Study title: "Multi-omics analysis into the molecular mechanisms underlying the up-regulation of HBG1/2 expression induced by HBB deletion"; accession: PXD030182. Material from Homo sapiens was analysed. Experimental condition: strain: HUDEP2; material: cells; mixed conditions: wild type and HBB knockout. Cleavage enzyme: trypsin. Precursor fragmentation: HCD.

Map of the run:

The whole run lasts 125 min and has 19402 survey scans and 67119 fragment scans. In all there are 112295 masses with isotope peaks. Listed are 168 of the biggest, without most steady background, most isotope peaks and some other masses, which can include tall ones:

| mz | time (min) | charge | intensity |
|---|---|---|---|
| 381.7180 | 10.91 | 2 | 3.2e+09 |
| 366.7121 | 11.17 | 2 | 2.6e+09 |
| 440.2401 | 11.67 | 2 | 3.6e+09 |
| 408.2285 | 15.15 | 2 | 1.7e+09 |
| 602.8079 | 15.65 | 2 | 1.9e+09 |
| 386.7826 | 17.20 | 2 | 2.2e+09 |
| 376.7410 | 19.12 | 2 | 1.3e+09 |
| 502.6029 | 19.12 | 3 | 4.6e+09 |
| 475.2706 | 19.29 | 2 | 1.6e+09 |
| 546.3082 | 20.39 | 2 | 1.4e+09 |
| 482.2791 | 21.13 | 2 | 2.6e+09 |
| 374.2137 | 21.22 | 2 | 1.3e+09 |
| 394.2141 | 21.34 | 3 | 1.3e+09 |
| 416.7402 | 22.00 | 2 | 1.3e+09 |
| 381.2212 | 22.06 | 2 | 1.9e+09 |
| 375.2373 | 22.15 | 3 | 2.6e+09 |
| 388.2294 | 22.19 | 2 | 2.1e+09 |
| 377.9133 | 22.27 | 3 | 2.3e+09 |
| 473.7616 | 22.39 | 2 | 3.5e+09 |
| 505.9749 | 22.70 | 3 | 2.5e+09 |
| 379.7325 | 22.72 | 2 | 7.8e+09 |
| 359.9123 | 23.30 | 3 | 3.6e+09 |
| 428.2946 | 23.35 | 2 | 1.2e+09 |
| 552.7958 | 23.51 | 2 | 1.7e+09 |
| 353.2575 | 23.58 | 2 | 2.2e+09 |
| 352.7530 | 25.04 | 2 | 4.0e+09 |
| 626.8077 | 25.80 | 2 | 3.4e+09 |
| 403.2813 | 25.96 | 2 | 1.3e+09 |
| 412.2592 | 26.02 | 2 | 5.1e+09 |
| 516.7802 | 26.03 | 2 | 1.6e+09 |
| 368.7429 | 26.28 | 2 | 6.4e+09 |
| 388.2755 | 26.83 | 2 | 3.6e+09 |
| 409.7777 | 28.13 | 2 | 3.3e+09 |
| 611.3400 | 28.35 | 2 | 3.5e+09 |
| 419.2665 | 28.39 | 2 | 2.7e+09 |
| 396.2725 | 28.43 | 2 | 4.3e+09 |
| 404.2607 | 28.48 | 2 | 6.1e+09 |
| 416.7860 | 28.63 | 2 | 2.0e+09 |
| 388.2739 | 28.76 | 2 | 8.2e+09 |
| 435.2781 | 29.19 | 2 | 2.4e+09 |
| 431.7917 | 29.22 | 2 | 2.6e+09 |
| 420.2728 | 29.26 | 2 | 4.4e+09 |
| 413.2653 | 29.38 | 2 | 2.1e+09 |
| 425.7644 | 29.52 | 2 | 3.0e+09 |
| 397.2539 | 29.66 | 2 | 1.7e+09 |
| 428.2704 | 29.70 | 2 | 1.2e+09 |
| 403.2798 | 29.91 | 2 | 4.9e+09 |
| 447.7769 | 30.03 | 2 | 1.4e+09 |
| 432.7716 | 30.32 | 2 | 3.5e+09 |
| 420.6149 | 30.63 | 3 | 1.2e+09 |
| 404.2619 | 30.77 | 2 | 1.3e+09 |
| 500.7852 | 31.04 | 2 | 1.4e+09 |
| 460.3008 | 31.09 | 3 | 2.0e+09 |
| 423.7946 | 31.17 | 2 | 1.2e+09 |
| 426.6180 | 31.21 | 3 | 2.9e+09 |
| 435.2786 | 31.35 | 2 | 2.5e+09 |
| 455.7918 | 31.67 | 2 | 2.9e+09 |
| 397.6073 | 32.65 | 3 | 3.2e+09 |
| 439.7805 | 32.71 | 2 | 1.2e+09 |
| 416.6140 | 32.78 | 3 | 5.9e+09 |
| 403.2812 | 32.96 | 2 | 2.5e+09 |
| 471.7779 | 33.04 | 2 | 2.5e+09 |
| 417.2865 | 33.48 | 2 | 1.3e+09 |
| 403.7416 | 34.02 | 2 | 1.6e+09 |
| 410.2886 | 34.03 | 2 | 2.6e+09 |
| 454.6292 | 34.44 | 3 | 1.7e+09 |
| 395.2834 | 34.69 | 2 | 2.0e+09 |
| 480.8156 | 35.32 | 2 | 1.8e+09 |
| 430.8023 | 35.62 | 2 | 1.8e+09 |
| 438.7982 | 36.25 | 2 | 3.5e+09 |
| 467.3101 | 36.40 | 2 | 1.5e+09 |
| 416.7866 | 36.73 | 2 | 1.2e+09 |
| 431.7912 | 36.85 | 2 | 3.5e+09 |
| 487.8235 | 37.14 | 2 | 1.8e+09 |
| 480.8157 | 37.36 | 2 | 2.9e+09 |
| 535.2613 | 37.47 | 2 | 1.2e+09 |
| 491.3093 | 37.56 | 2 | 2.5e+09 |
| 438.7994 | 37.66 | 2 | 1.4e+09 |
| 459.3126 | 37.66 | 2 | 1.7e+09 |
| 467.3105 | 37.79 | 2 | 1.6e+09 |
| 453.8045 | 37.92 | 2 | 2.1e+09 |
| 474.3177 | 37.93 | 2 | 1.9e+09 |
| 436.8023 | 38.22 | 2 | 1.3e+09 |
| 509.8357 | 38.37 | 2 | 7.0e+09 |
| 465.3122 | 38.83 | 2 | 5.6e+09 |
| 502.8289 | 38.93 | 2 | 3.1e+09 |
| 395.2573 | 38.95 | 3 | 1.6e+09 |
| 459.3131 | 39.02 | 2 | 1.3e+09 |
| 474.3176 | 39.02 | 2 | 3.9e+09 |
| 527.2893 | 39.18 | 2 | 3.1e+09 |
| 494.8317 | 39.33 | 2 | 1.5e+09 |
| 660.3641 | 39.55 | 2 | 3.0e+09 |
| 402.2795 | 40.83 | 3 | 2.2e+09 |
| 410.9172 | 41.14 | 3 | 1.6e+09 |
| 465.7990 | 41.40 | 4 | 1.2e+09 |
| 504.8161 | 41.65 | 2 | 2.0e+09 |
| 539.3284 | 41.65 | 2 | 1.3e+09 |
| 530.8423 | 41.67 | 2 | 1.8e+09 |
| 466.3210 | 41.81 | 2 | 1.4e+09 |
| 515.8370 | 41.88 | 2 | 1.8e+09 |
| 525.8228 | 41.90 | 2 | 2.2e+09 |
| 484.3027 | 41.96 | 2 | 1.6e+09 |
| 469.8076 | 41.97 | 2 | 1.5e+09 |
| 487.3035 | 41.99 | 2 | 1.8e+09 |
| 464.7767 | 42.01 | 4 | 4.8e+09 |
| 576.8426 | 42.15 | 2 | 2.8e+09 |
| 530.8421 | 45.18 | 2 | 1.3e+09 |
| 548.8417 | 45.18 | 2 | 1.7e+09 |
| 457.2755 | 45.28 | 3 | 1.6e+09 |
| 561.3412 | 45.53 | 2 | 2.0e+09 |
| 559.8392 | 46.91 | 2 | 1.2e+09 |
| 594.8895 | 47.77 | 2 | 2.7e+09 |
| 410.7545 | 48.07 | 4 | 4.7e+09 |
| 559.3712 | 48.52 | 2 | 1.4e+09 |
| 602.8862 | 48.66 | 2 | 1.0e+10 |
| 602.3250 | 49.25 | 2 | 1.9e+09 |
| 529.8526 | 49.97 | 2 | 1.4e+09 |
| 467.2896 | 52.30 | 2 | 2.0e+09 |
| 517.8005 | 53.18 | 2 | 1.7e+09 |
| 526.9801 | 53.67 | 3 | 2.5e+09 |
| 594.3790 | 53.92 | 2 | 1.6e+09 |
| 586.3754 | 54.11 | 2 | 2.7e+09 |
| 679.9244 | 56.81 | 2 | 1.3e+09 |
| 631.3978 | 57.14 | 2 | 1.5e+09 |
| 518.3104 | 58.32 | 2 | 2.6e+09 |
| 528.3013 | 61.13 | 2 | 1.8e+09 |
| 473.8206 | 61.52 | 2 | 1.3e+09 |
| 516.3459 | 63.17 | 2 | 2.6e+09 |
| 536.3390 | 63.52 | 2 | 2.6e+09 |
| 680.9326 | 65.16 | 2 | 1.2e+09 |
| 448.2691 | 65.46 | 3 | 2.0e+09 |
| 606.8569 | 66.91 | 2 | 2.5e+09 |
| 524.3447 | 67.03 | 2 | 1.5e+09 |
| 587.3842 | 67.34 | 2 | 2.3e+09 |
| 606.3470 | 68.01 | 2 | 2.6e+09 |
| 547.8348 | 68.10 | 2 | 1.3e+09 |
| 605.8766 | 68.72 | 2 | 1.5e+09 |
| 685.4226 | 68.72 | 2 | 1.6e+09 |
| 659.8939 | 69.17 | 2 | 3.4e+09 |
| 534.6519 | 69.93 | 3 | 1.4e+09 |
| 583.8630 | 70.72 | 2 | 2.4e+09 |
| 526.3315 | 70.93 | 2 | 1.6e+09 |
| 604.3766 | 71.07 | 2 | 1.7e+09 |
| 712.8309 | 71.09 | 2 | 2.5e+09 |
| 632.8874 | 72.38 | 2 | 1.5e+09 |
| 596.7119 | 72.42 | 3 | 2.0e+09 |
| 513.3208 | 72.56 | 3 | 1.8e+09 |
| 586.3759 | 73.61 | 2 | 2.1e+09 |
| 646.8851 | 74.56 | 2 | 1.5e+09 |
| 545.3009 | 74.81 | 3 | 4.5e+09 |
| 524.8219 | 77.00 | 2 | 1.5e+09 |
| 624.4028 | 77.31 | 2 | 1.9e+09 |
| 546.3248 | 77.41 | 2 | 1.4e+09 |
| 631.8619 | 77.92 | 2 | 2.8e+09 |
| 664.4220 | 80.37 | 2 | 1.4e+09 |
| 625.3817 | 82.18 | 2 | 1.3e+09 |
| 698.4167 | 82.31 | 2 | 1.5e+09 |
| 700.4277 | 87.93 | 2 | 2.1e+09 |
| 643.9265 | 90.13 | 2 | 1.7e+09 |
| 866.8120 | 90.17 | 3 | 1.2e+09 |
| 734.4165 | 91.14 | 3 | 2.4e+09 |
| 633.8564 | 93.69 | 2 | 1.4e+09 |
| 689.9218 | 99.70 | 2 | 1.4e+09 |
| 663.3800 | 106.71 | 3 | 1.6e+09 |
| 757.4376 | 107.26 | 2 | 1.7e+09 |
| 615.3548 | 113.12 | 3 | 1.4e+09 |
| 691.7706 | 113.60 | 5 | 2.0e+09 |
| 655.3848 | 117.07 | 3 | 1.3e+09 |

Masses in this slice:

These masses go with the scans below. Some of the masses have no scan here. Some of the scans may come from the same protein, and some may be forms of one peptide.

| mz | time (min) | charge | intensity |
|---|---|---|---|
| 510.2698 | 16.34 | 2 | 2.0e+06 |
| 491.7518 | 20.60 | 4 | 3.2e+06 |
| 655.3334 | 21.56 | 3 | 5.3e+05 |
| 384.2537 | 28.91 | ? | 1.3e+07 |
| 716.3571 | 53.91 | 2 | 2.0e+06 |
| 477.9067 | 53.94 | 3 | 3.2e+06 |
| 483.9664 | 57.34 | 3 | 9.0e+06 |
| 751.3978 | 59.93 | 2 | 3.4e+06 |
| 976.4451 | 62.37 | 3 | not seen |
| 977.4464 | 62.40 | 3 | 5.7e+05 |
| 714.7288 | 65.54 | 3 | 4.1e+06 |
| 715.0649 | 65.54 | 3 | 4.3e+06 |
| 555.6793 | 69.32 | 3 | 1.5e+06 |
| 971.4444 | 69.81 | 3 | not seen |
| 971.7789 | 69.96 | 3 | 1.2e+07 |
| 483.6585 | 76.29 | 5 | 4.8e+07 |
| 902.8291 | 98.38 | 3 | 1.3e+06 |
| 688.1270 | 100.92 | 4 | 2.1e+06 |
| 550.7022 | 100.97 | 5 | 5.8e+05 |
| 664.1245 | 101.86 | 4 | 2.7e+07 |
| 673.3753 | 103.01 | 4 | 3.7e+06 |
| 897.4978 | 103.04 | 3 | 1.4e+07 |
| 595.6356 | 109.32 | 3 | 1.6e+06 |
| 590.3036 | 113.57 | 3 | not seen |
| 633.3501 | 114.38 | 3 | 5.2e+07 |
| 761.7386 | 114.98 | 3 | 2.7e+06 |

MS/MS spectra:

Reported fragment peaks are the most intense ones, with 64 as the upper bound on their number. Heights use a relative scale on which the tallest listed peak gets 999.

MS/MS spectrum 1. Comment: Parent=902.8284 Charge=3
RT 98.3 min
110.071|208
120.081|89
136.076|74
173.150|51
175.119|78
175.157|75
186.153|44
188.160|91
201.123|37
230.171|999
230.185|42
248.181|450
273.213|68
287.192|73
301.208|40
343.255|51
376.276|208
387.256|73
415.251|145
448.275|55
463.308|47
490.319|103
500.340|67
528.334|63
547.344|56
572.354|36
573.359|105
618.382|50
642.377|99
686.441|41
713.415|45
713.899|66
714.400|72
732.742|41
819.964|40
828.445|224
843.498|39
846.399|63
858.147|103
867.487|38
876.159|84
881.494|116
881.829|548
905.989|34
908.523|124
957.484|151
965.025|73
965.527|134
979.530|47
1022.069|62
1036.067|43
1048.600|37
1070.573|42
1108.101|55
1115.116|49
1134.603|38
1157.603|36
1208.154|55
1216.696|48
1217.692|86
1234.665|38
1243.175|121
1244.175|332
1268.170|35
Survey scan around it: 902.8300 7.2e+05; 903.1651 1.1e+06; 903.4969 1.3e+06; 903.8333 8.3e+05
Fragment assignments:
mz,ion
376.276,y1+
490.319,y2+
287.192,b1+
415.251,b2+
528.334,b3+
642.377,b4+
713.415,b5+
828.445,b6+
957.484,b7+
1070.573,b8+
1157.603,b9+
713.899,b11++
573.359,y3-CH4SO+
686.441,y4-CH4SO+
1048.600,y7-CH4SO+
1216.696,y9-CH4SO+
387.256,a2+
500.340,a3+
881.494,parent-CH4SO+++
120.081,Imm-F
230.171,intact tag
714.400,b11++ 13C
Peptide call: (+229.16)-GQLNADEISLRPAQSFLM(+15.99)NK(+229.16) (99%)
Protein: Eukaryotic translation initiation factor 4 gamma 2 (EIF4G2, P78344)

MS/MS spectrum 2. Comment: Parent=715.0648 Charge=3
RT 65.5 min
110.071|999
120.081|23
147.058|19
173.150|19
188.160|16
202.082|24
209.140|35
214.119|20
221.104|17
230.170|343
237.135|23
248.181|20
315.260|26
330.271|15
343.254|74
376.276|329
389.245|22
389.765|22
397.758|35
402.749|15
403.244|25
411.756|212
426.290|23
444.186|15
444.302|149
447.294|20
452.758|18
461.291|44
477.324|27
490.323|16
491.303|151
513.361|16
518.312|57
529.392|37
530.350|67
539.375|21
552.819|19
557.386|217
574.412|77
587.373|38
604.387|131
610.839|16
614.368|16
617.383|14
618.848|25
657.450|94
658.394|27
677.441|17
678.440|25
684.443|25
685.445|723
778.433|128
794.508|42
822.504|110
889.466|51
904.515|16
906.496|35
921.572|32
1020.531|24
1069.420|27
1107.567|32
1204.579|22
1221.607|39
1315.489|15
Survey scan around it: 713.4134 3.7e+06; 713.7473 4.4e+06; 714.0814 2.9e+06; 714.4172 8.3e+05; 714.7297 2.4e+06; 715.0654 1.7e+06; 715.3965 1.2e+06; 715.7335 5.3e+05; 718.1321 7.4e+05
Fragment assignments:
mz,ion
376.276,y1+
491.303,y2+
604.387,y3+
778.433,y4+
906.496,y5+
1020.531,y6+
1107.567,y7+
1221.607,y8+
343.254,b1+
444.302,b2+
557.386,b3+
685.445,b4+
822.504,b5+
411.756,b5++
921.572,b6+
461.291,b6++
518.312,b7++
618.848,b9++
889.466,y5-NH3+
1204.579,y8-NH3+
426.290,b2-H2O+
539.375,b3-H2O+
402.749,b5-H2O++
403.244,b5-NH3++
552.819,b8-H2O++
315.260,a1+
529.392,a3+
657.450,a4+
794.508,a5+
202.082,int(NS)
209.140,int(HV-CO)
214.119,int(VN)
237.135,int(HV)
444.186,int(NSNQ)
110.071,Imm-H
230.170,intact tag
Peptide call: [+229.1629]-LTLQHVNSNQC[+71.0371]LDK[+229.1629] with an M+1 precursor (90%)
Protein: Polypeptide N-acetylgalactosaminyltransferase 1 (GALNT1, Q10472)

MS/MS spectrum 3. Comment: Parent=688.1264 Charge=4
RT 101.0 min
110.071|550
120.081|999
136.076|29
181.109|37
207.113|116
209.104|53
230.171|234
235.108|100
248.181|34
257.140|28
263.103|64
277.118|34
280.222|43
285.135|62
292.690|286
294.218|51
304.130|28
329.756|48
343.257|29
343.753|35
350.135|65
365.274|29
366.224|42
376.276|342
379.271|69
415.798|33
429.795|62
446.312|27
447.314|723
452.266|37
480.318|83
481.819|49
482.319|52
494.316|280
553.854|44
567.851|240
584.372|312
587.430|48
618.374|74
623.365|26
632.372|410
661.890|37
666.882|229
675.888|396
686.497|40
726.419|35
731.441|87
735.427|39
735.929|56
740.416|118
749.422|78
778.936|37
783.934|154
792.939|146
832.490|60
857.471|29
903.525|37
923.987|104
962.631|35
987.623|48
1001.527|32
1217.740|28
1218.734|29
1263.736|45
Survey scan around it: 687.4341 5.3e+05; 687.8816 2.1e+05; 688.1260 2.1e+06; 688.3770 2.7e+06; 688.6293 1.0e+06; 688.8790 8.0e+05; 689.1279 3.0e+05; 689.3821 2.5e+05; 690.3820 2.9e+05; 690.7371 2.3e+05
Fragment assignments:
mz,ion
376.276,y1+
447.314,y2+
584.372,y3+
292.690,y3++
731.441,y4+
366.224,y4++
832.490,y5+
903.525,y6+
452.266,y6++
587.430,b1+
294.218,b1++
686.497,b2+
343.753,b2++
379.271,b3++
429.795,b4++
987.623,b5+
494.316,b5++
567.851,b6++
1263.736,b7+
632.372,b7++
675.888,b8++
749.422,b9++
792.939,b10++
923.987,b12++
1001.527,y7-NH3+
623.365,b7-H2O++
666.882,b8-H2O++
740.416,b9-H2O++
783.934,b10-H2O++
857.471,b11-H2O++
181.109,int(HA-CO)
207.113,int(SF-CO)
209.104,int(HA)
235.108,int(SF)
257.140,int(FH-CO)
263.103,int(FD)
277.118,int(EF)
285.135,int(FH)
350.135,int(SFD)
110.071,Imm-H
120.081,Imm-F
230.171,intact tag
Peptide call: (+229.16)-K(+229.16)VATEFESFSFDATFHAK(+229.16) (99%)
Protein: Caspase-3 (CASP3, P42574)

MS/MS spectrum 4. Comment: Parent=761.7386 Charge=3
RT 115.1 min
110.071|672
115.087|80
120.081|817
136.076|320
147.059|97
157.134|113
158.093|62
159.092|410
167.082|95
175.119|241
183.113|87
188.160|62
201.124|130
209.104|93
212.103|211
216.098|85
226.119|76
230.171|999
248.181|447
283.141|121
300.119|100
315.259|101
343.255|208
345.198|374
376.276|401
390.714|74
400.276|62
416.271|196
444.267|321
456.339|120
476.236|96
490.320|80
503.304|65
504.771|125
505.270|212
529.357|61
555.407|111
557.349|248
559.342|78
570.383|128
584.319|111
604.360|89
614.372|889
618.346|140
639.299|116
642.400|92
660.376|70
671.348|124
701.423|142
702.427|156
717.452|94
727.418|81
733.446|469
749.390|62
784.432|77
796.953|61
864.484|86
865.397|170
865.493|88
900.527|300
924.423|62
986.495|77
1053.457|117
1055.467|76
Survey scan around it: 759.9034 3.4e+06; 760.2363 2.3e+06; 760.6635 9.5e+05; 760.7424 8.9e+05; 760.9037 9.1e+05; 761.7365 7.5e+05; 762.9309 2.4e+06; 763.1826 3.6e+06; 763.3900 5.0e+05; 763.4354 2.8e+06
Fragment assignments:
mz,ion
376.276,y1+
490.320,y2+
604.360,y3+
717.452,y4+
559.342,y7++
476.236,b2+
639.299,b3+
865.397,b5+
1053.457,b7+
136.076,Imm-Y
230.171,intact tag
Peptide call: [+229.1629]-MDYPEMGLC[+71.0371]IIINNK[+229.1629] (90%)
Protein: Caspase-3 (CASP3, P42574)

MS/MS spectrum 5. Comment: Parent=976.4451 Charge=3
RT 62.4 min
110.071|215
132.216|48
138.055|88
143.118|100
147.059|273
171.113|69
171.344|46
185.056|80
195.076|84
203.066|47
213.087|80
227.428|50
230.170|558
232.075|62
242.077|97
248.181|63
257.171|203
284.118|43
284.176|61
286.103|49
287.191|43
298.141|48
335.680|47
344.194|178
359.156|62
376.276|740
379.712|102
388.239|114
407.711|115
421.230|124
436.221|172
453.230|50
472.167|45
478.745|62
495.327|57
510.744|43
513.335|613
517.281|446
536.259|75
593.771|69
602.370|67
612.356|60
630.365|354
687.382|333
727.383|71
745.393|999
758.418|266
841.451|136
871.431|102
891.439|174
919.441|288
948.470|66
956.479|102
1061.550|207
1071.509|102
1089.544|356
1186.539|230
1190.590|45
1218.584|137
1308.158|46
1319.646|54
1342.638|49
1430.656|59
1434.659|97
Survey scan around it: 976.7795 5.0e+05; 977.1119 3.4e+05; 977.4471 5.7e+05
Fragment assignments:
mz,ion
376.276,y1+
513.335,y2+
257.171,y2++
687.382,y3+
344.194,y3++
758.418,y4+
379.712,y4++
453.230,y5++
510.744,y6++
287.191,b1+
388.239,b2+
517.281,b3+
630.365,b4+
745.393,b5+
919.441,b6+
1089.544,b8+
1218.584,b9+
1319.646,b10+
1434.659,b11+
495.327,y2-H2O+
335.680,y3-NH3++
841.451,y5-CH4SO+
421.230,y5-CH4SO++
956.479,y6-CH4SO+
478.745,y6-CH4SO++
1071.509,y7-CH4SO+
1186.539,y8-CH4SO+
612.356,b4-H2O+
727.383,b5-H2O+
602.370,a4+
891.439,a6+
1061.550,a8+
1190.590,a9+
143.118,int(GI-CO)
171.113,int(GI)
185.056,int(DS-H2O)
203.066,int(DS)
232.075,int(C[+71.0371]G)
359.156,int(DSGV)
110.071,Imm-H
230.170,intact tag
Peptide call: [+229.1629]-GTELDC[+71.0371]GIETDSGVDDDM[+15.9949]AC[+71.0371]HK[+229.1629] (90%)
Protein: Caspase-3 (CASP3, P42574)

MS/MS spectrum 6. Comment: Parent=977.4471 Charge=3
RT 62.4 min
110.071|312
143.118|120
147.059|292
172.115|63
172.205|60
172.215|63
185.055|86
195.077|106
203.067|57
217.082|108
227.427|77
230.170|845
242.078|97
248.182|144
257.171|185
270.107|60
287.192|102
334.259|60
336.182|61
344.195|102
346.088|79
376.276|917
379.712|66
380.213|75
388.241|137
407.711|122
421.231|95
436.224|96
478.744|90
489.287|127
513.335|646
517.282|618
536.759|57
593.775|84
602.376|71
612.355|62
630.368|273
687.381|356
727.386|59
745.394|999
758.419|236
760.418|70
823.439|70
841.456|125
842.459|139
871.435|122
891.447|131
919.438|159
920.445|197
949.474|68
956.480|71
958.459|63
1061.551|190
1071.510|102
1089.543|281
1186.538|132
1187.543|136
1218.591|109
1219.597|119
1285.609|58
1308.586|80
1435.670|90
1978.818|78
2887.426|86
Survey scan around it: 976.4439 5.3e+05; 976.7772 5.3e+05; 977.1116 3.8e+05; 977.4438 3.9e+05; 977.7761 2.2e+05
Fragment assignments:
mz,ion
376.276,y1+
513.335,y2+
257.171,y2++
687.381,y3+
344.195,y3++
758.419,y4+
379.712,y4++
287.192,b1+
388.241,b2+
517.282,b3+
630.368,b4+
745.394,b5+
919.438,b6+
1089.543,b8+
1218.591,b9+
841.456,y5-CH4SO+
956.480,y6-CH4SO+
1071.510,y7-CH4SO+
1186.538,y8-CH4SO+
1285.609,y9-CH4SO+
612.355,b4-H2O+
727.386,b5-H2O+
958.459,b7-H2O+
489.287,a3+
602.376,a4+
891.447,a6+
1061.551,a8+
185.055,int(DS-H2O)
203.067,int(DS)
217.082,int(TD)
346.088,int(DDD)
110.071,Imm-H
230.170,intact tag
380.213,y4++ 13C
842.459,y5-CH4SO+ 13C
920.445,b6+ 13C
1187.543,y8-CH4SO+ 13C
1219.597,b9+ 13C
Peptide call: [+229.1629]-GTELDC[+71.0371]GIETDSGVDDDM[+15.9949]AC[+71.0371]HK[+229.1629] with an M+3 precursor (90%)
Protein: Caspase-3 (CASP3, P42574)

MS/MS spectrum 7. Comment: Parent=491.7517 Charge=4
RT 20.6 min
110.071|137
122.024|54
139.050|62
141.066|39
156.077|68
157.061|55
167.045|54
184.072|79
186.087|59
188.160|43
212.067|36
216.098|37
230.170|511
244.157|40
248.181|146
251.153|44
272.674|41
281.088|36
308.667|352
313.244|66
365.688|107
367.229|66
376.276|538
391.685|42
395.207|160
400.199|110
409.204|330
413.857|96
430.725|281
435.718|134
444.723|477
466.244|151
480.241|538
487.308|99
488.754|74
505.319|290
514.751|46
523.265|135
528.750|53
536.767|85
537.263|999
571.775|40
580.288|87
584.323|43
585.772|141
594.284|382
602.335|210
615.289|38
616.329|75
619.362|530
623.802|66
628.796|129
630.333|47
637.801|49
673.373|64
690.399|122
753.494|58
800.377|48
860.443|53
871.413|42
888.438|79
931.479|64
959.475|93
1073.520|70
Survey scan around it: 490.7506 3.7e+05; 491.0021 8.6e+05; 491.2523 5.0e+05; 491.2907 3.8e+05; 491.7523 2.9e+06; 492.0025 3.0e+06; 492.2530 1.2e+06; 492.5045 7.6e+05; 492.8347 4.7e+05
Fragment assignments:
mz,ion
376.276,y1+
505.319,y2+
619.362,y3+
690.399,y4+
251.153,b2++
616.329,b3+
308.667,b3++
365.688,b4++
409.204,b5++
888.438,b6+
444.723,b6++
959.475,b7+
480.241,b7++
1073.520,b8+
537.263,b8++
594.284,b9++
637.801,b10++
487.308,y2-H2O+
244.157,y2-H2O++
602.335,y3-NH3+
673.373,y4-NH3+
800.377,b5-NH3+
400.199,b5-H2O++
871.413,b6-NH3+
435.718,b6-H2O++
528.750,b8-NH3++
585.772,b9-NH3++
628.796,b10-H2O++
860.443,a6+
931.479,a7+
186.087,int(AN)
230.170,intact tag
Peptide call: (+229.16)-RDDNSAANNSANEK(+229.16) (99%)
Protein: Eukaryotic translation initiation factor 4 gamma 2 (EIF4G2, P78344)

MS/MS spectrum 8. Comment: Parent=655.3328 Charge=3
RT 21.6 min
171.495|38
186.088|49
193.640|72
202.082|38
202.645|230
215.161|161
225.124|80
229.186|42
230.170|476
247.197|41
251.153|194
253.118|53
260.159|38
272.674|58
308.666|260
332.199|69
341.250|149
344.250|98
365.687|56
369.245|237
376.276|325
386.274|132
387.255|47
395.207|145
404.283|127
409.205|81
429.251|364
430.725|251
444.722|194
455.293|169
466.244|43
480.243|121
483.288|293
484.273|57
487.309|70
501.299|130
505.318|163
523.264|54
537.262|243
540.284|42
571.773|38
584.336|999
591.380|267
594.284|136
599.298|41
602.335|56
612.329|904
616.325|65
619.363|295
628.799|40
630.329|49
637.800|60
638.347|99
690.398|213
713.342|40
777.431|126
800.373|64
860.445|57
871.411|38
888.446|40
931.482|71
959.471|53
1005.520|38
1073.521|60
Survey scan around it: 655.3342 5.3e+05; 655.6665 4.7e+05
Same neutral mass as scan 7, at another charge. Recurring here: that scan's b8+, b8++, b9++, b10++, y1+, y2+, y3+ and y4+.
Fragment assignments:
mz,ion
376.276,y1+
505.318,y2+
619.363,y3+
690.398,y4+
777.431,y5+
1005.520,y7+
386.274,b1+
193.640,b1++
501.299,b2+
251.153,b2++
616.325,b3+
308.666,b3++
365.687,b4++
409.205,b5++
888.446,b6+
444.722,b6++
959.471,b7+
480.243,b7++
1073.521,b8+
537.262,b8++
594.284,b9++
637.800,b10++
487.309,y2-H2O+
602.335,y3-NH3+
483.288,b2-H2O+
484.273,b2-NH3+
599.298,b3-NH3+
713.342,b4-NH3+
800.373,b5-NH3+
871.411,b6-NH3+
628.799,b10-H2O++
860.445,a6+
931.482,a7+
186.088,int(AN)
202.082,int(NS)
230.170,intact tag
Peptide call: (+229.16)-RDDNSAANNSANEK(+229.16) (99%)
Protein: Eukaryotic translation initiation factor 4 gamma 2 (EIF4G2, P78344)

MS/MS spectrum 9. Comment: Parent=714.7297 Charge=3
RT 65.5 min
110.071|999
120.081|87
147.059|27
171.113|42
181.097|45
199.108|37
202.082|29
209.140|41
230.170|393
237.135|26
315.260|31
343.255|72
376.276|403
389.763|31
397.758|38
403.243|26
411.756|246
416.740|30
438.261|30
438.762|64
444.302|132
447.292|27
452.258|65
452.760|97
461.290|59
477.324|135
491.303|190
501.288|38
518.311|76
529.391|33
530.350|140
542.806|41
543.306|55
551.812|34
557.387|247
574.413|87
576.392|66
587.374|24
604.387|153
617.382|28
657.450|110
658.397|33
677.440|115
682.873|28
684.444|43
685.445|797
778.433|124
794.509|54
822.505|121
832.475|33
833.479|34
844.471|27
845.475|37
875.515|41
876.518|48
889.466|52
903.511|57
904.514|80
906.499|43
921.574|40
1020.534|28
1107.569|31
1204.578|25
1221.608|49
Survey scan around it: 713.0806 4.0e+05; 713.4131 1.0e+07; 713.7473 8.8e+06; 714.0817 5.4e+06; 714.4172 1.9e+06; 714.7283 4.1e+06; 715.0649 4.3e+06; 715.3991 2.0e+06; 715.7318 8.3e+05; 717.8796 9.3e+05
Fragment assignments:
mz,ion
376.276,y1+
491.303,y2+
604.387,y3+
778.433,y4+
906.499,y5+
1020.534,y6+
1107.569,y7+
1221.608,y8+
343.255,b1+
444.302,b2+
557.387,b3+
685.445,b4+
822.505,b5+
411.756,b5++
921.574,b6+
461.290,b6++
518.311,b7++
682.873,b10++
889.466,y5-NH3+
1204.578,y8-NH3+
403.243,b5-NH3++
315.260,a1+
529.391,a3+
657.450,a4+
794.509,a5+
202.082,int(NS)
209.140,int(HV-CO)
237.135,int(HV)
110.071,Imm-H
230.170,intact tag
Peptide call: [+229.1629]-LTLQHVNSNQC[+71.0371]LDK[+229.1629] (90%)
Protein: Polypeptide N-acetylgalactosaminyltransferase 1 (GALNT1, Q10472)

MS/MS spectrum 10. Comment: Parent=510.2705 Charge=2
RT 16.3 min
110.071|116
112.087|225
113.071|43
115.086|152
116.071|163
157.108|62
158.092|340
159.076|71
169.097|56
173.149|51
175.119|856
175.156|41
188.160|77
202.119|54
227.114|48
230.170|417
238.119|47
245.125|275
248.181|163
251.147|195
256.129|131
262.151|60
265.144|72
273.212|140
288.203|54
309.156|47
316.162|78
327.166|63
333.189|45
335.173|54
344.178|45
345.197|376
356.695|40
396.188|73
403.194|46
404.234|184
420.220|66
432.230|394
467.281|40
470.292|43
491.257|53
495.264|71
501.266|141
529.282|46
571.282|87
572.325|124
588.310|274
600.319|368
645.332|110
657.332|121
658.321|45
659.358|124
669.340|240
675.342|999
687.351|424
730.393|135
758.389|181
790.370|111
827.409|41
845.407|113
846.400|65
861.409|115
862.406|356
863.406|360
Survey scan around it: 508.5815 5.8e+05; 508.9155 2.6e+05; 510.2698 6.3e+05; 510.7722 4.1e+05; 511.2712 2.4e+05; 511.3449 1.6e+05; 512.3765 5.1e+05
Fragment assignments:
mz,ion
175.119,y1+
262.151,y2+
333.189,y3+
420.220,y4+
491.257,y5+
588.310,y6+
675.342,y7+
345.197,b1+
432.230,b2+
529.282,b3+
600.319,b4+
687.351,b5+
758.389,b6+
157.108,y1-H2O+
158.092,y1-NH3+
245.125,y2-NH3+
316.162,y3-NH3+
403.194,y4-NH3+
571.282,y6-NH3+
657.332,y7-H2O+
658.321,y7-NH3+
669.340,b5-H2O+
827.409,b7-H2O+
404.234,a2+
572.325,a4+
659.358,a5+
730.393,a6+
501.266,parent-H2O++
159.076,int(AS)
169.097,int(PA)
238.119,int(SPA-H2O)
256.129,int(SPA)
327.166,int(PASA)
112.087,Imm-R-NH3
230.170,intact tag
Peptide call: (+229.16)-DSPASASR (99%)
Protein: Isoform 4 of DNA topoisomerase 2-alpha (TOP2A, P11388-4) (or a close relative)

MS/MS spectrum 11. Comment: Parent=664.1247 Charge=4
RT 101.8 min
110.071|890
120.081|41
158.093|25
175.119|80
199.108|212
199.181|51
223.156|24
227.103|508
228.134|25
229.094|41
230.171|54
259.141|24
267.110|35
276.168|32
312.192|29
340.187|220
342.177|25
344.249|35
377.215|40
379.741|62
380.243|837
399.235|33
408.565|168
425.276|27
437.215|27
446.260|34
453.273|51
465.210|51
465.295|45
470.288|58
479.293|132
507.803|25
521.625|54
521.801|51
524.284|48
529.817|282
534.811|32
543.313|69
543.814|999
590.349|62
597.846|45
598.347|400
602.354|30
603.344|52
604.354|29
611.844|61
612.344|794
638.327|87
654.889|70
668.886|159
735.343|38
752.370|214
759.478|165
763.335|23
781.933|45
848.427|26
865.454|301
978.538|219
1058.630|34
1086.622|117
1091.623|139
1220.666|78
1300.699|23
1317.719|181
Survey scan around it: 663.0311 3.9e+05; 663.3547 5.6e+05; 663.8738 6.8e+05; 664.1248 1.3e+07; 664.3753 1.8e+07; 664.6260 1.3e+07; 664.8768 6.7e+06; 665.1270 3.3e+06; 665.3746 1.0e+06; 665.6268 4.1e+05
Fragment assignments:
mz,ion
175.119,y1+
276.168,y2+
377.215,y3+
524.284,y4+
638.327,y5+
752.370,y6+
865.454,y7+
978.538,y8+
1091.623,y9+
1220.666,y10+
1317.719,y11+
759.478,b3+
380.243,b3++
479.293,b5++
1086.622,b6+
543.814,b6++
612.344,b7++
408.565,b7+++
668.886,b8++
446.260,b8+++
781.933,b10++
521.625,b10+++
158.093,y1-NH3+
259.141,y2-NH3+
735.343,y6-NH3+
848.427,y7-NH3+
1300.699,y11-NH3+
470.288,b5-H2O++
534.811,b6-H2O++
603.344,b7-H2O++
1058.630,a6+
199.108,int(PT)
227.103,int(PE)
228.134,int(LN)
229.094,int(NN)
267.110,int(EH)
340.187,int(IPE)
342.177,int(LNN)
453.273,int(IPEI)
465.210,int(PTEH)
110.071,Imm-H
120.081,Imm-F
230.171,intact tag
Peptide call: (+229.16)-GK(+229.16)DPTEHIPEIILNNFTTR (99%)
Protein: Ribosome production factor 1 (RPF1, Q9H9Y2)

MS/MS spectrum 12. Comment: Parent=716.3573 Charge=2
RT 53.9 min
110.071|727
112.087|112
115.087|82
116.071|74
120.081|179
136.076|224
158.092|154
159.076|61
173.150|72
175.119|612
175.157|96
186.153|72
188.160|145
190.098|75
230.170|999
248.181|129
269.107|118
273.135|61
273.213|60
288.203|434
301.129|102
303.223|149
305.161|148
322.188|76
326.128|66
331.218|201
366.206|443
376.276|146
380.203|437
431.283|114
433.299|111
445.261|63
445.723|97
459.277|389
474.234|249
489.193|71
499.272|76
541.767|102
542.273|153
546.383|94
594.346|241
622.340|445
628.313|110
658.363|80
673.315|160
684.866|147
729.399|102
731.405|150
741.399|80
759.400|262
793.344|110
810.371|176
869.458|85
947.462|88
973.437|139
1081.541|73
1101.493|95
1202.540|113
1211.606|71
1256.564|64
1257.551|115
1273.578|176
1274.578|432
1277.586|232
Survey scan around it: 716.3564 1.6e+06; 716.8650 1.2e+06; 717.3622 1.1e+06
Fragment assignments:
mz,ion
175.119,y1+
322.188,y2+
542.273,y4+
673.315,y5+
810.371,y6+
973.437,y7+
1101.493,y8+
331.218,b1+
459.277,b2+
622.340,b3+
759.400,b4+
380.203,b4++
445.723,b5++
947.462,b6+
474.234,b6++
158.092,y1-NH3+
305.161,y2-NH3+
793.344,y6-NH3+
303.223,a1+
431.283,a2+
594.346,a3+
731.405,a4+
269.107,int(HM)
273.135,int(YH-CO)
301.129,int(YH)
326.128,int(HMG)
489.193,int(YHMG)
110.071,Imm-H
112.087,Imm-R-NH3
120.081,Imm-F
136.076,Imm-Y
230.170,intact tag
Peptide call: (+229.16)-TQYHMGYFR (99%)
Protein: Histone PARylation factor 1 (HPF1, Q9NWY4)

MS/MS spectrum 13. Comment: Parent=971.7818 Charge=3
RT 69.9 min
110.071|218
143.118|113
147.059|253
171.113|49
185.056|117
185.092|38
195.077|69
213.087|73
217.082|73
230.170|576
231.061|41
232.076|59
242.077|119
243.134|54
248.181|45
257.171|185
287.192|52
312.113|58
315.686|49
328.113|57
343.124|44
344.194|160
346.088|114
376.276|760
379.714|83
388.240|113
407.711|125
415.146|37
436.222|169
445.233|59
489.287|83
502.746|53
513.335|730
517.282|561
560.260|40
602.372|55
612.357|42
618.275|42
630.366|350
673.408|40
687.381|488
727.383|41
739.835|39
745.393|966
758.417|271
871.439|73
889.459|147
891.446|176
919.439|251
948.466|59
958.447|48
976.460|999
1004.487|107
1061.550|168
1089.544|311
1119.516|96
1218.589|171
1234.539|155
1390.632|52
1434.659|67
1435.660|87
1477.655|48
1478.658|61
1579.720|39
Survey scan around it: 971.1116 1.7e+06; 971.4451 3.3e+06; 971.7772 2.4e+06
Fragment assignments:
mz,ion
376.276,y1+
513.335,y2+
257.171,y2++
687.381,y3+
344.194,y3++
758.417,y4+
379.714,y4++
889.459,y5+
445.233,y5++
1004.487,y6+
502.746,y6++
1119.516,y7+
560.260,y7++
1234.539,y8+
1390.632,y10+
1477.655,y11+
287.192,b1+
388.240,b2+
517.282,b3+
630.366,b4+
745.393,b5+
919.439,b6+
976.460,b7+
1089.544,b8+
1218.589,b9+
1434.659,b11+
612.357,b4-H2O+
727.383,b5-H2O+
958.447,b7-H2O+
489.287,a3+
602.372,a4+
891.446,a6+
948.466,a7+
1061.550,a8+
143.118,int(GI-CO)
171.113,int(GI)
217.082,int(TD)
231.061,int(DD)
232.076,int(C[+71.0371]G)
243.134,int(EL)
312.113,int(C[+71.0371]H)
346.088,int(DDD)
110.071,Imm-H
230.170,intact tag
1435.660,b11+ 13C
1478.658,y11+ 13C
Peptide call: [+229.1629]-GTELDC[+71.0371]GIETDSGVDDDMAC[+71.0371]HK[+229.1629] with an M+2 precursor (90%)
Protein: Caspase-3 (CASP3, P42574)

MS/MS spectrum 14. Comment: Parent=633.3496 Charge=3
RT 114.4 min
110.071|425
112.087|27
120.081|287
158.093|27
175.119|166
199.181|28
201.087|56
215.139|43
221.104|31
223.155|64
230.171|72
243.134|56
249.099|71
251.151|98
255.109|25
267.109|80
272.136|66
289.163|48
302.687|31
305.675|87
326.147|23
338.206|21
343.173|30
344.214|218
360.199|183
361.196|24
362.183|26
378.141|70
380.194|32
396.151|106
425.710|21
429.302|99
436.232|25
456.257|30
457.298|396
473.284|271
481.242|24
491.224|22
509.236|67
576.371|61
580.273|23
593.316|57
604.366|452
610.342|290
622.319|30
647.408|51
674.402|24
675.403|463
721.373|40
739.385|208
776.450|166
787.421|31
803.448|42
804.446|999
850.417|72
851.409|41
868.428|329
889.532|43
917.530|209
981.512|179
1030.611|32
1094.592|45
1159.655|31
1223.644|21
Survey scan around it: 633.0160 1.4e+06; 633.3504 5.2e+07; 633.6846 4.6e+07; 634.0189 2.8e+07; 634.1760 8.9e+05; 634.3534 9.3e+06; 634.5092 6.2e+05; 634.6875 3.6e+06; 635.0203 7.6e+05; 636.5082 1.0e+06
Fragment assignments:
mz,ion
175.119,y1+
289.163,y2+
360.199,y3+
473.284,y4+
610.342,y5+
305.675,y5++
739.385,y6+
868.428,y7+
981.512,y8+
1094.592,y9+
1223.644,y10+
721.373,y12++
344.214,b1+
457.298,b2+
604.366,b3+
675.403,b4+
804.446,b5+
917.530,b6+
1030.611,b7+
1159.655,b8+
158.093,y1-NH3+
272.136,y2-NH3+
343.173,y3-NH3+
456.257,y4-NH3+
593.316,y5-NH3+
850.417,y7-H2O+
851.409,y7-NH3+
425.710,y7-H2O++
787.421,b5-NH3+
429.302,a2+
576.371,a3+
647.408,a4+
776.450,a5+
889.532,a6+
201.087,int(AE)
215.139,int(EI-CO)
223.155,int(HL-CO)
243.134,int(EI)
249.099,int(EH-H2O)
251.151,int(HL)
267.109,int(EH)
362.183,int(EHL-H2O)
378.141,int(EEH-H2O)
380.194,int(EHL)
396.151,int(EEH)
436.232,int(HLAN)
509.236,int(IEEH)
110.071,Imm-H
112.087,Imm-R-NH3
120.081,Imm-F
230.171,intact tag
Peptide call: (+229.16)-NLFAEIIEEHLANR (99%)
Protein: Histone PARylation factor 1 (HPF1, Q9NWY4)

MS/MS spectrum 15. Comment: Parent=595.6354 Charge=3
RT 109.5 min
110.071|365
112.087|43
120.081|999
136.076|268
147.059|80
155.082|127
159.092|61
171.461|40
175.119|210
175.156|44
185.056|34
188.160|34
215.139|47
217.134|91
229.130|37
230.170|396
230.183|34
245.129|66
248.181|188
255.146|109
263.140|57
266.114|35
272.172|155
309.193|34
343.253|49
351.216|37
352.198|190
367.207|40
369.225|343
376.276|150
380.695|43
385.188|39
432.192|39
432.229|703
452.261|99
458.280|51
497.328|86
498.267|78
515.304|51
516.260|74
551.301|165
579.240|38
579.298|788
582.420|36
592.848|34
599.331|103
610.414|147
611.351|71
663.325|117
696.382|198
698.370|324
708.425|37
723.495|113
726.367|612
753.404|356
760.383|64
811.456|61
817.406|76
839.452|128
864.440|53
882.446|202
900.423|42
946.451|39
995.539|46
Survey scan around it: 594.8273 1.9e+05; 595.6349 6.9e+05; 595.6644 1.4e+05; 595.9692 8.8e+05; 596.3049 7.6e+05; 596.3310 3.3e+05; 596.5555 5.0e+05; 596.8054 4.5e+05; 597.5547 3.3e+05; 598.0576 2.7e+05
Fragment assignments:
mz,ion
175.119,y1+
272.172,y2+
369.225,y3+
516.260,y4+
663.325,y5+
760.383,y6+
380.695,y6++
817.406,y7+
946.451,y8+
432.229,b2+
579.298,b3+
726.367,b4+
839.452,b5+
255.146,y2-NH3+
351.216,y3-H2O+
352.198,y3-NH3+
452.261,y4-CH4SO+
599.331,y5-CH4SO+
696.382,y6-CH4SO+
753.404,y7-CH4SO+
882.446,y8-CH4SO+
551.301,a3+
698.370,a4+
811.456,a5+
155.082,int(GP)
217.134,int(PF-CO)
245.129,int(PF)
112.087,Imm-R-NH3
120.081,Imm-F
230.170,intact tag
Peptide call: (+229.16)-SDFFLEGPFM(+15.99)PPR (99%)
Protein: Eukaryotic translation initiation factor 4 gamma 2 (EIF4G2, P78344)

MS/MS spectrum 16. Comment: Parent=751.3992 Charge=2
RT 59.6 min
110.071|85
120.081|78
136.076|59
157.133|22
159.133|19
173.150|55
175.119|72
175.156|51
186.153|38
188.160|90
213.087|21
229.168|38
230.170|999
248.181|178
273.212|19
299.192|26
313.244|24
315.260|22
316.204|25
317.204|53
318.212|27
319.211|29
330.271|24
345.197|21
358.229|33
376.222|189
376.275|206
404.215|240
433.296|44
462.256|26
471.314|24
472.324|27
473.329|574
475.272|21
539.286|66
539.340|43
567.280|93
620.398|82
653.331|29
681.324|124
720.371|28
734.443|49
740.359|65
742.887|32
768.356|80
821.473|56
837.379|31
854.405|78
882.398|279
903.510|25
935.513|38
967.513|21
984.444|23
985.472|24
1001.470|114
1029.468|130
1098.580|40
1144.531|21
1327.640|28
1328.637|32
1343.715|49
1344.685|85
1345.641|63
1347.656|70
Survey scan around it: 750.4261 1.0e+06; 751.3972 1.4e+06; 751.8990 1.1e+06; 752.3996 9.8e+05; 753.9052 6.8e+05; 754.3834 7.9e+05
Fragment assignments:
mz,ion
376.275,y1+
473.329,y2+
620.398,y3+
734.443,y4+
821.473,y5+
935.513,y6+
1098.580,y7+
404.215,b1+
567.280,b2+
681.324,b3+
768.356,b4+
882.398,b5+
1029.468,b6+
376.222,a1+
539.286,a2+
653.331,a3+
740.359,a4+
854.405,a5+
1001.470,a6+
742.887,parent-NH3++
120.081,Imm-F
136.076,Imm-Y
230.170,intact tag
Peptide call: [+229.1629]-C[+71.0371]YNSNFPK[+229.1629] (90%)
Protein: Eukaryotic translation initiation factor 4 gamma 2 (EIF4G2, P78344)

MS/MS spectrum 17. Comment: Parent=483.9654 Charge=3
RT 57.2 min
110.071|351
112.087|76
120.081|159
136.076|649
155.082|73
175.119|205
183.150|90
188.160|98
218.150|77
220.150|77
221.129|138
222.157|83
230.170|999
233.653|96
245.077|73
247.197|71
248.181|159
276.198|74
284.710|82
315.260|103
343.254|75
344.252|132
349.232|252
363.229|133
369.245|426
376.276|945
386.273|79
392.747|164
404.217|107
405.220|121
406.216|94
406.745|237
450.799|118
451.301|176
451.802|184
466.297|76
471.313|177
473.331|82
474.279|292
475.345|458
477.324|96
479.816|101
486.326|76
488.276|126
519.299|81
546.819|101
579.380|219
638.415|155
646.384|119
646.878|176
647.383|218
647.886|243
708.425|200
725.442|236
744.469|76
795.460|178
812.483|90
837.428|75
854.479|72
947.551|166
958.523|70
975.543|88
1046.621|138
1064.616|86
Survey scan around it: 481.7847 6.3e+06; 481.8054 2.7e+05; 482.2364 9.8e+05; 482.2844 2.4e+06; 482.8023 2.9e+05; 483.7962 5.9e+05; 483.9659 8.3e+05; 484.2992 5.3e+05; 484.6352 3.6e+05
Fragment assignments:
mz,ion
376.276,y1+
475.345,y2+
638.415,y3+
854.479,y5+
1064.616,y7+
386.273,b1+
725.442,b4+
363.229,b4++
812.483,b5+
406.745,b5++
975.543,b6+
488.276,b6++
1046.621,y7-H2O+
466.297,b2-NH3+
233.653,b2-NH3++
579.380,b3-NH3+
708.425,b4-NH3+
795.460,b5-NH3+
958.523,b6-NH3+
947.551,a6+
112.087,Imm-R-NH3
136.076,Imm-Y
230.170,intact tag
Peptide call: (+229.16)-RPLESYVK(+229.16) (99%)
Protein: Polypeptide N-acetylgalactosaminyltransferase 1 (GALNT1, Q10472)

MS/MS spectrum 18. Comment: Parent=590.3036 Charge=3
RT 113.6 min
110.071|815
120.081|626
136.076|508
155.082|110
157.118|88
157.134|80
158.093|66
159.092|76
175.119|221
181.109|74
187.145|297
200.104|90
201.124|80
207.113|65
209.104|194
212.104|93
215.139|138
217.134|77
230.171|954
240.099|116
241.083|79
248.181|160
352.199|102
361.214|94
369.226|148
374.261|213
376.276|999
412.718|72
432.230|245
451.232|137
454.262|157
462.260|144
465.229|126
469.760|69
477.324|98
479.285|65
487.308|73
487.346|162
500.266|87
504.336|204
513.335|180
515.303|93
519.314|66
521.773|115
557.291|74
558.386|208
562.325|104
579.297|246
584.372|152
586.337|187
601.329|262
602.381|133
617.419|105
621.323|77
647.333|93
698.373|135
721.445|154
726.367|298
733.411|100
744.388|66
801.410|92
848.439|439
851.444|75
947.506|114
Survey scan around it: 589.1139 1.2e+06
Compared with scan 15, this peptide measures about 16.00 Da lighter. Recurring here: that scan's b2+, b3+, b4+, y1+ and y3+. Shifted by that mass: scan 15's y4+ to 500.266, y5+ to 647.333, y6+ to 744.388, y7+ to 801.410.
Fragment assignments:
mz,ion
175.119,y1+
369.226,y3+
500.266,y4+
647.333,y5+
744.388,y6+
801.410,y7+
432.230,b2+
579.297,b3+
726.367,b4+
158.093,y1-NH3+
352.199,y3-NH3+
698.373,a4+
120.081,Imm-F
230.171,intact tag
Peptide call: (+229.16)-SDFFLEGPFMPPR (99%)
Protein: Eukaryotic translation initiation factor 4 gamma 2 (EIF4G2, P78344)

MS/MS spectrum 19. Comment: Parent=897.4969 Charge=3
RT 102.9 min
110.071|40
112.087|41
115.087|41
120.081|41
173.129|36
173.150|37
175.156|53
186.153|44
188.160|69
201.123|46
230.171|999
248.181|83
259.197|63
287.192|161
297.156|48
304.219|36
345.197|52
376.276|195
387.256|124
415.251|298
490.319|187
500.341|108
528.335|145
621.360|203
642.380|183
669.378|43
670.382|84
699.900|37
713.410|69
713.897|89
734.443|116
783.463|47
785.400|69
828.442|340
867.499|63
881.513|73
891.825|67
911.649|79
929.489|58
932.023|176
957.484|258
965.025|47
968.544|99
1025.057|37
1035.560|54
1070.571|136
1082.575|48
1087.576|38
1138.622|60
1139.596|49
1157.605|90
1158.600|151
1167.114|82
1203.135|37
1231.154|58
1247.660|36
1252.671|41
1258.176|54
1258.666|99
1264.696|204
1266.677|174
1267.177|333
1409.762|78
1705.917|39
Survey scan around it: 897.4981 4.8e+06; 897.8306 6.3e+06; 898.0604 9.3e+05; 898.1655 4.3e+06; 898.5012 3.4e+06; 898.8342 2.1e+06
Relative to scan 1, this peptide measures about 15.99 Da lighter. The peaks in common include scan 1's b5+, b6+, b7+, b8+, b9+, b11++, y1+ and y2+.
Fragment assignments:
mz,ion
376.276,y1+
490.319,y2+
621.360,y3+
734.443,y4+
881.513,y5+
968.544,y6+
1264.696,y9+
867.499,y13++
932.023,y14++
1025.057,y16++
1138.622,y18++
287.192,b1+
415.251,b2+
528.335,b3+
642.380,b4+
713.410,b5+
828.442,b6+
957.484,b7+
1070.571,b8+
1157.605,b9+
713.897,b11++
1035.560,b17++
1247.660,y9-NH3+
1139.596,b9-H2O+
1252.671,b10-H2O+
1409.762,b11-NH3+
1705.917,b14-NH3+
259.197,a1+
387.256,a2+
500.341,a3+
929.489,a7+
891.825,parent-NH3+++
173.129,int(IS-CO)
201.123,int(IS)
297.156,int(PAQ)
112.087,Imm-R-NH3
120.081,Imm-F
230.171,intact tag
Peptide call: (+229.16)-GQLNADEISLRPAQSFLMNK(+229.16) (99%)
Protein: Eukaryotic translation initiation factor 4 gamma 2 (EIF4G2, P78344)

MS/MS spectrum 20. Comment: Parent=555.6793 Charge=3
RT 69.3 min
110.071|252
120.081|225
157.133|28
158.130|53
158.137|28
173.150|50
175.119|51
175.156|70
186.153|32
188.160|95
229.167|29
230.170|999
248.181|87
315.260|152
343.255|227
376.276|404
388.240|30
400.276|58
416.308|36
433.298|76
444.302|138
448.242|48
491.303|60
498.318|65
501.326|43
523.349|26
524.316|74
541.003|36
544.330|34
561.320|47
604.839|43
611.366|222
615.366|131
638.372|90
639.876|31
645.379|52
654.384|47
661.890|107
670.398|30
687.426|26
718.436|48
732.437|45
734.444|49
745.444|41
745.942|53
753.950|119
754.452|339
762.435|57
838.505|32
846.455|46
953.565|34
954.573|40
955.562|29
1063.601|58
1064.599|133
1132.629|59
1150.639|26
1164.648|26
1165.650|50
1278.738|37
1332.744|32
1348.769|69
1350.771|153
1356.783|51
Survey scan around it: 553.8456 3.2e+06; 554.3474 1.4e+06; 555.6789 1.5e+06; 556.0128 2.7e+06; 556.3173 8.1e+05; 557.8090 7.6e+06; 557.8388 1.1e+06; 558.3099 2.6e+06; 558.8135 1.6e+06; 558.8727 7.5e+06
Fragment assignments:
mz,ion
376.276,y1+
491.303,y2+
638.372,y3+
498.318,y4++
611.366,y6++
661.890,y7++
343.255,b1+
444.302,b2+
670.398,b4+
645.379,b7++
523.349,b3-H2O+
315.260,a1+
416.308,a2+
846.455,int(PEK(+229.16)FD)
120.081,Imm-F
230.170,intact tag
Peptide call: (+229.16)-LTPEK(+229.16)FDK(+229.16) (99%)
Protein: Eukaryotic translation initiation factor 4 gamma 2 (EIF4G2, P78344)

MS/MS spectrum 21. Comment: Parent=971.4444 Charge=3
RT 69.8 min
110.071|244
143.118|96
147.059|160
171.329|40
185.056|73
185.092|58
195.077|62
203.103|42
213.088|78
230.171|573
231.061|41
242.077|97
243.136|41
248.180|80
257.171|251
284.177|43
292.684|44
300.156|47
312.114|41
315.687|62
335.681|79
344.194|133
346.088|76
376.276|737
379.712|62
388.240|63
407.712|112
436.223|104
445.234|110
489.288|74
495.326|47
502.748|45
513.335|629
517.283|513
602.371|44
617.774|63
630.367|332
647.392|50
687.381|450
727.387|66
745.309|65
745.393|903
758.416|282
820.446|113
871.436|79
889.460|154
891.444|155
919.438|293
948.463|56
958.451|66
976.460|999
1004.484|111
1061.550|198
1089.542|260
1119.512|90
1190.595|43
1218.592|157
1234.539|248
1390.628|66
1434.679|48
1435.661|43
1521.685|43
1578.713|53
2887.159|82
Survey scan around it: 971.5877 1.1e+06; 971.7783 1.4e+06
Fragment assignments:
mz,ion
376.276,y1+
513.335,y2+
257.171,y2++
687.381,y3+
344.194,y3++
758.416,y4+
379.712,y4++
889.460,y5+
445.234,y5++
1004.484,y6+
502.748,y6++
1119.512,y7+
1234.539,y8+
617.774,y8++
1390.628,y10+
388.240,b2+
517.283,b3+
630.367,b4+
745.393,b5+
919.438,b6+
976.460,b7+
1089.542,b8+
1218.592,b9+
1521.685,b12+
1578.713,b13+
495.326,y2-H2O+
335.681,y3-NH3++
727.387,b5-H2O+
958.451,b7-H2O+
489.288,a3+
602.371,a4+
891.444,a6+
948.463,a7+
1061.550,a8+
1190.595,a9+
231.061,int(DD)
243.136,int(EL)
300.156,int(GIE)
312.114,int(C[+71.0371]H)
346.088,int(DDD)
110.071,Imm-H
230.171,intact tag
Peptide call: [+229.1629]-GTELDC[+71.0371]GIETDSGVDDDMAC[+71.0371]HK[+229.1629] with an M+1 precursor (90%)
Protein: Caspase-3 (CASP3, P42574)

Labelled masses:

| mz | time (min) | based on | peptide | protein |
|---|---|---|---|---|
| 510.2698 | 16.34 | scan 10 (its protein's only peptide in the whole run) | (+229.16)-DSPASASR | TOP2A (or a close relative) (rests on one peptide) |
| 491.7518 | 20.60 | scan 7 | (+229.16)-RDDNSAANNSANEK(+229.16) | EIF4G2 |
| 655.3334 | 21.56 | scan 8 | (+229.16)-RDDNSAANNSANEK(+229.16) | EIF4G2 |
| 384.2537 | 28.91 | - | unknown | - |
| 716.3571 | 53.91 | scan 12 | (+229.16)-TQYHMGYFR | HPF1 |
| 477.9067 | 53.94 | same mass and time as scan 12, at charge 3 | (+229.16)-TQYHMGYFR | HPF1 |
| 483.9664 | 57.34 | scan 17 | (+229.16)-RPLESYVK(+229.16) | GALNT1 |
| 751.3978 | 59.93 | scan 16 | [+229.1629]-C[+71.0371]YNSNFPK[+229.1629] | EIF4G2 |
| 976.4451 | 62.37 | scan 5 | [+229.1629]-GTELDC[+71.0371]GIETDSGVDDDM[+15.9949]AC[+71.0371]HK[+229.1629] | CASP3 |
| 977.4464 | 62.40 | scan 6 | [+229.1629]-GTELDC[+71.0371]GIETDSGVDDDM[+15.9949]AC[+71.0371]HK[+229.1629] with an M+3 precursor | CASP3 |
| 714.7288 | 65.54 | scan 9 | [+229.1629]-LTLQHVNSNQC[+71.0371]LDK[+229.1629] | GALNT1 |
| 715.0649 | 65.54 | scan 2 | [+229.1629]-LTLQHVNSNQC[+71.0371]LDK[+229.1629] with an M+1 precursor | GALNT1 |
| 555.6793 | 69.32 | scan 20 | (+229.16)-LTPEK(+229.16)FDK(+229.16) | EIF4G2 |
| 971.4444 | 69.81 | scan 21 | [+229.1629]-GTELDC[+71.0371]GIETDSGVDDDMAC[+71.0371]HK[+229.1629] with an M+1 precursor | CASP3 |
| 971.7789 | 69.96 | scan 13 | [+229.1629]-GTELDC[+71.0371]GIETDSGVDDDMAC[+71.0371]HK[+229.1629] with an M+2 precursor | CASP3 |
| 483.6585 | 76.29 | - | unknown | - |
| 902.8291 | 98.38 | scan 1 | (+229.16)-GQLNADEISLRPAQSFLM(+15.99)NK(+229.16) | EIF4G2 |
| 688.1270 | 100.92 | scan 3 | (+229.16)-K(+229.16)VATEFESFSFDATFHAK(+229.16) | CASP3 |
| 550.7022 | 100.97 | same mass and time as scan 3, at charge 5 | (+229.16)-K(+229.16)VATEFESFSFDATFHAK(+229.16) | CASP3 |
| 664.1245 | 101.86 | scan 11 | (+229.16)-GK(+229.16)DPTEHIPEIILNNFTTR | RPF1 |
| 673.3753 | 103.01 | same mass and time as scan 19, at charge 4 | (+229.16)-GQLNADEISLRPAQSFLMNK(+229.16) | EIF4G2 |
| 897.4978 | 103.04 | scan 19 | (+229.16)-GQLNADEISLRPAQSFLMNK(+229.16) | EIF4G2 |
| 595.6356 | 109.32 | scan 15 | (+229.16)-SDFFLEGPFM(+15.99)PPR | EIF4G2 |
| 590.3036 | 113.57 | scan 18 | (+229.16)-SDFFLEGPFMPPR | EIF4G2 |
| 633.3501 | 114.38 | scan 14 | (+229.16)-NLFAEIIEEHLANR | HPF1 |
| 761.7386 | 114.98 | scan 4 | [+229.1629]-MDYPEMGLC[+71.0371]IIINNK[+229.1629] | CASP3 |

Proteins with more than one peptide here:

- Scans 1, 7, 8, 15, 16, 18, 19 and 20: 5 peptides of Eukaryotic translation initiation factor 4 gamma 2 (EIF4G2, P78344). These scans cover residues 58-71, 88-95, 348-360, 465-484 and 838-845 of its 907 residues.
- Scans 2, 9 and 17: 2 peptides of Polypeptide N-acetylgalactosaminyltransferase 1 (GALNT1, Q10472). These scans cover residues 165-172 and 513-526 of its 559 residues.
- Scans 3, 4, 5, 6, 13 and 21: 3 peptides of Caspase-3 (CASP3, P42574). These scans cover residues 39-53, 165-186 and 242-259 of its 277 residues.
- Scans 12 and 14: 2 peptides of Histone PARylation factor 1 (HPF1, Q9NWY4). These scans cover residues 125-133 and 323-336 of its 346 residues.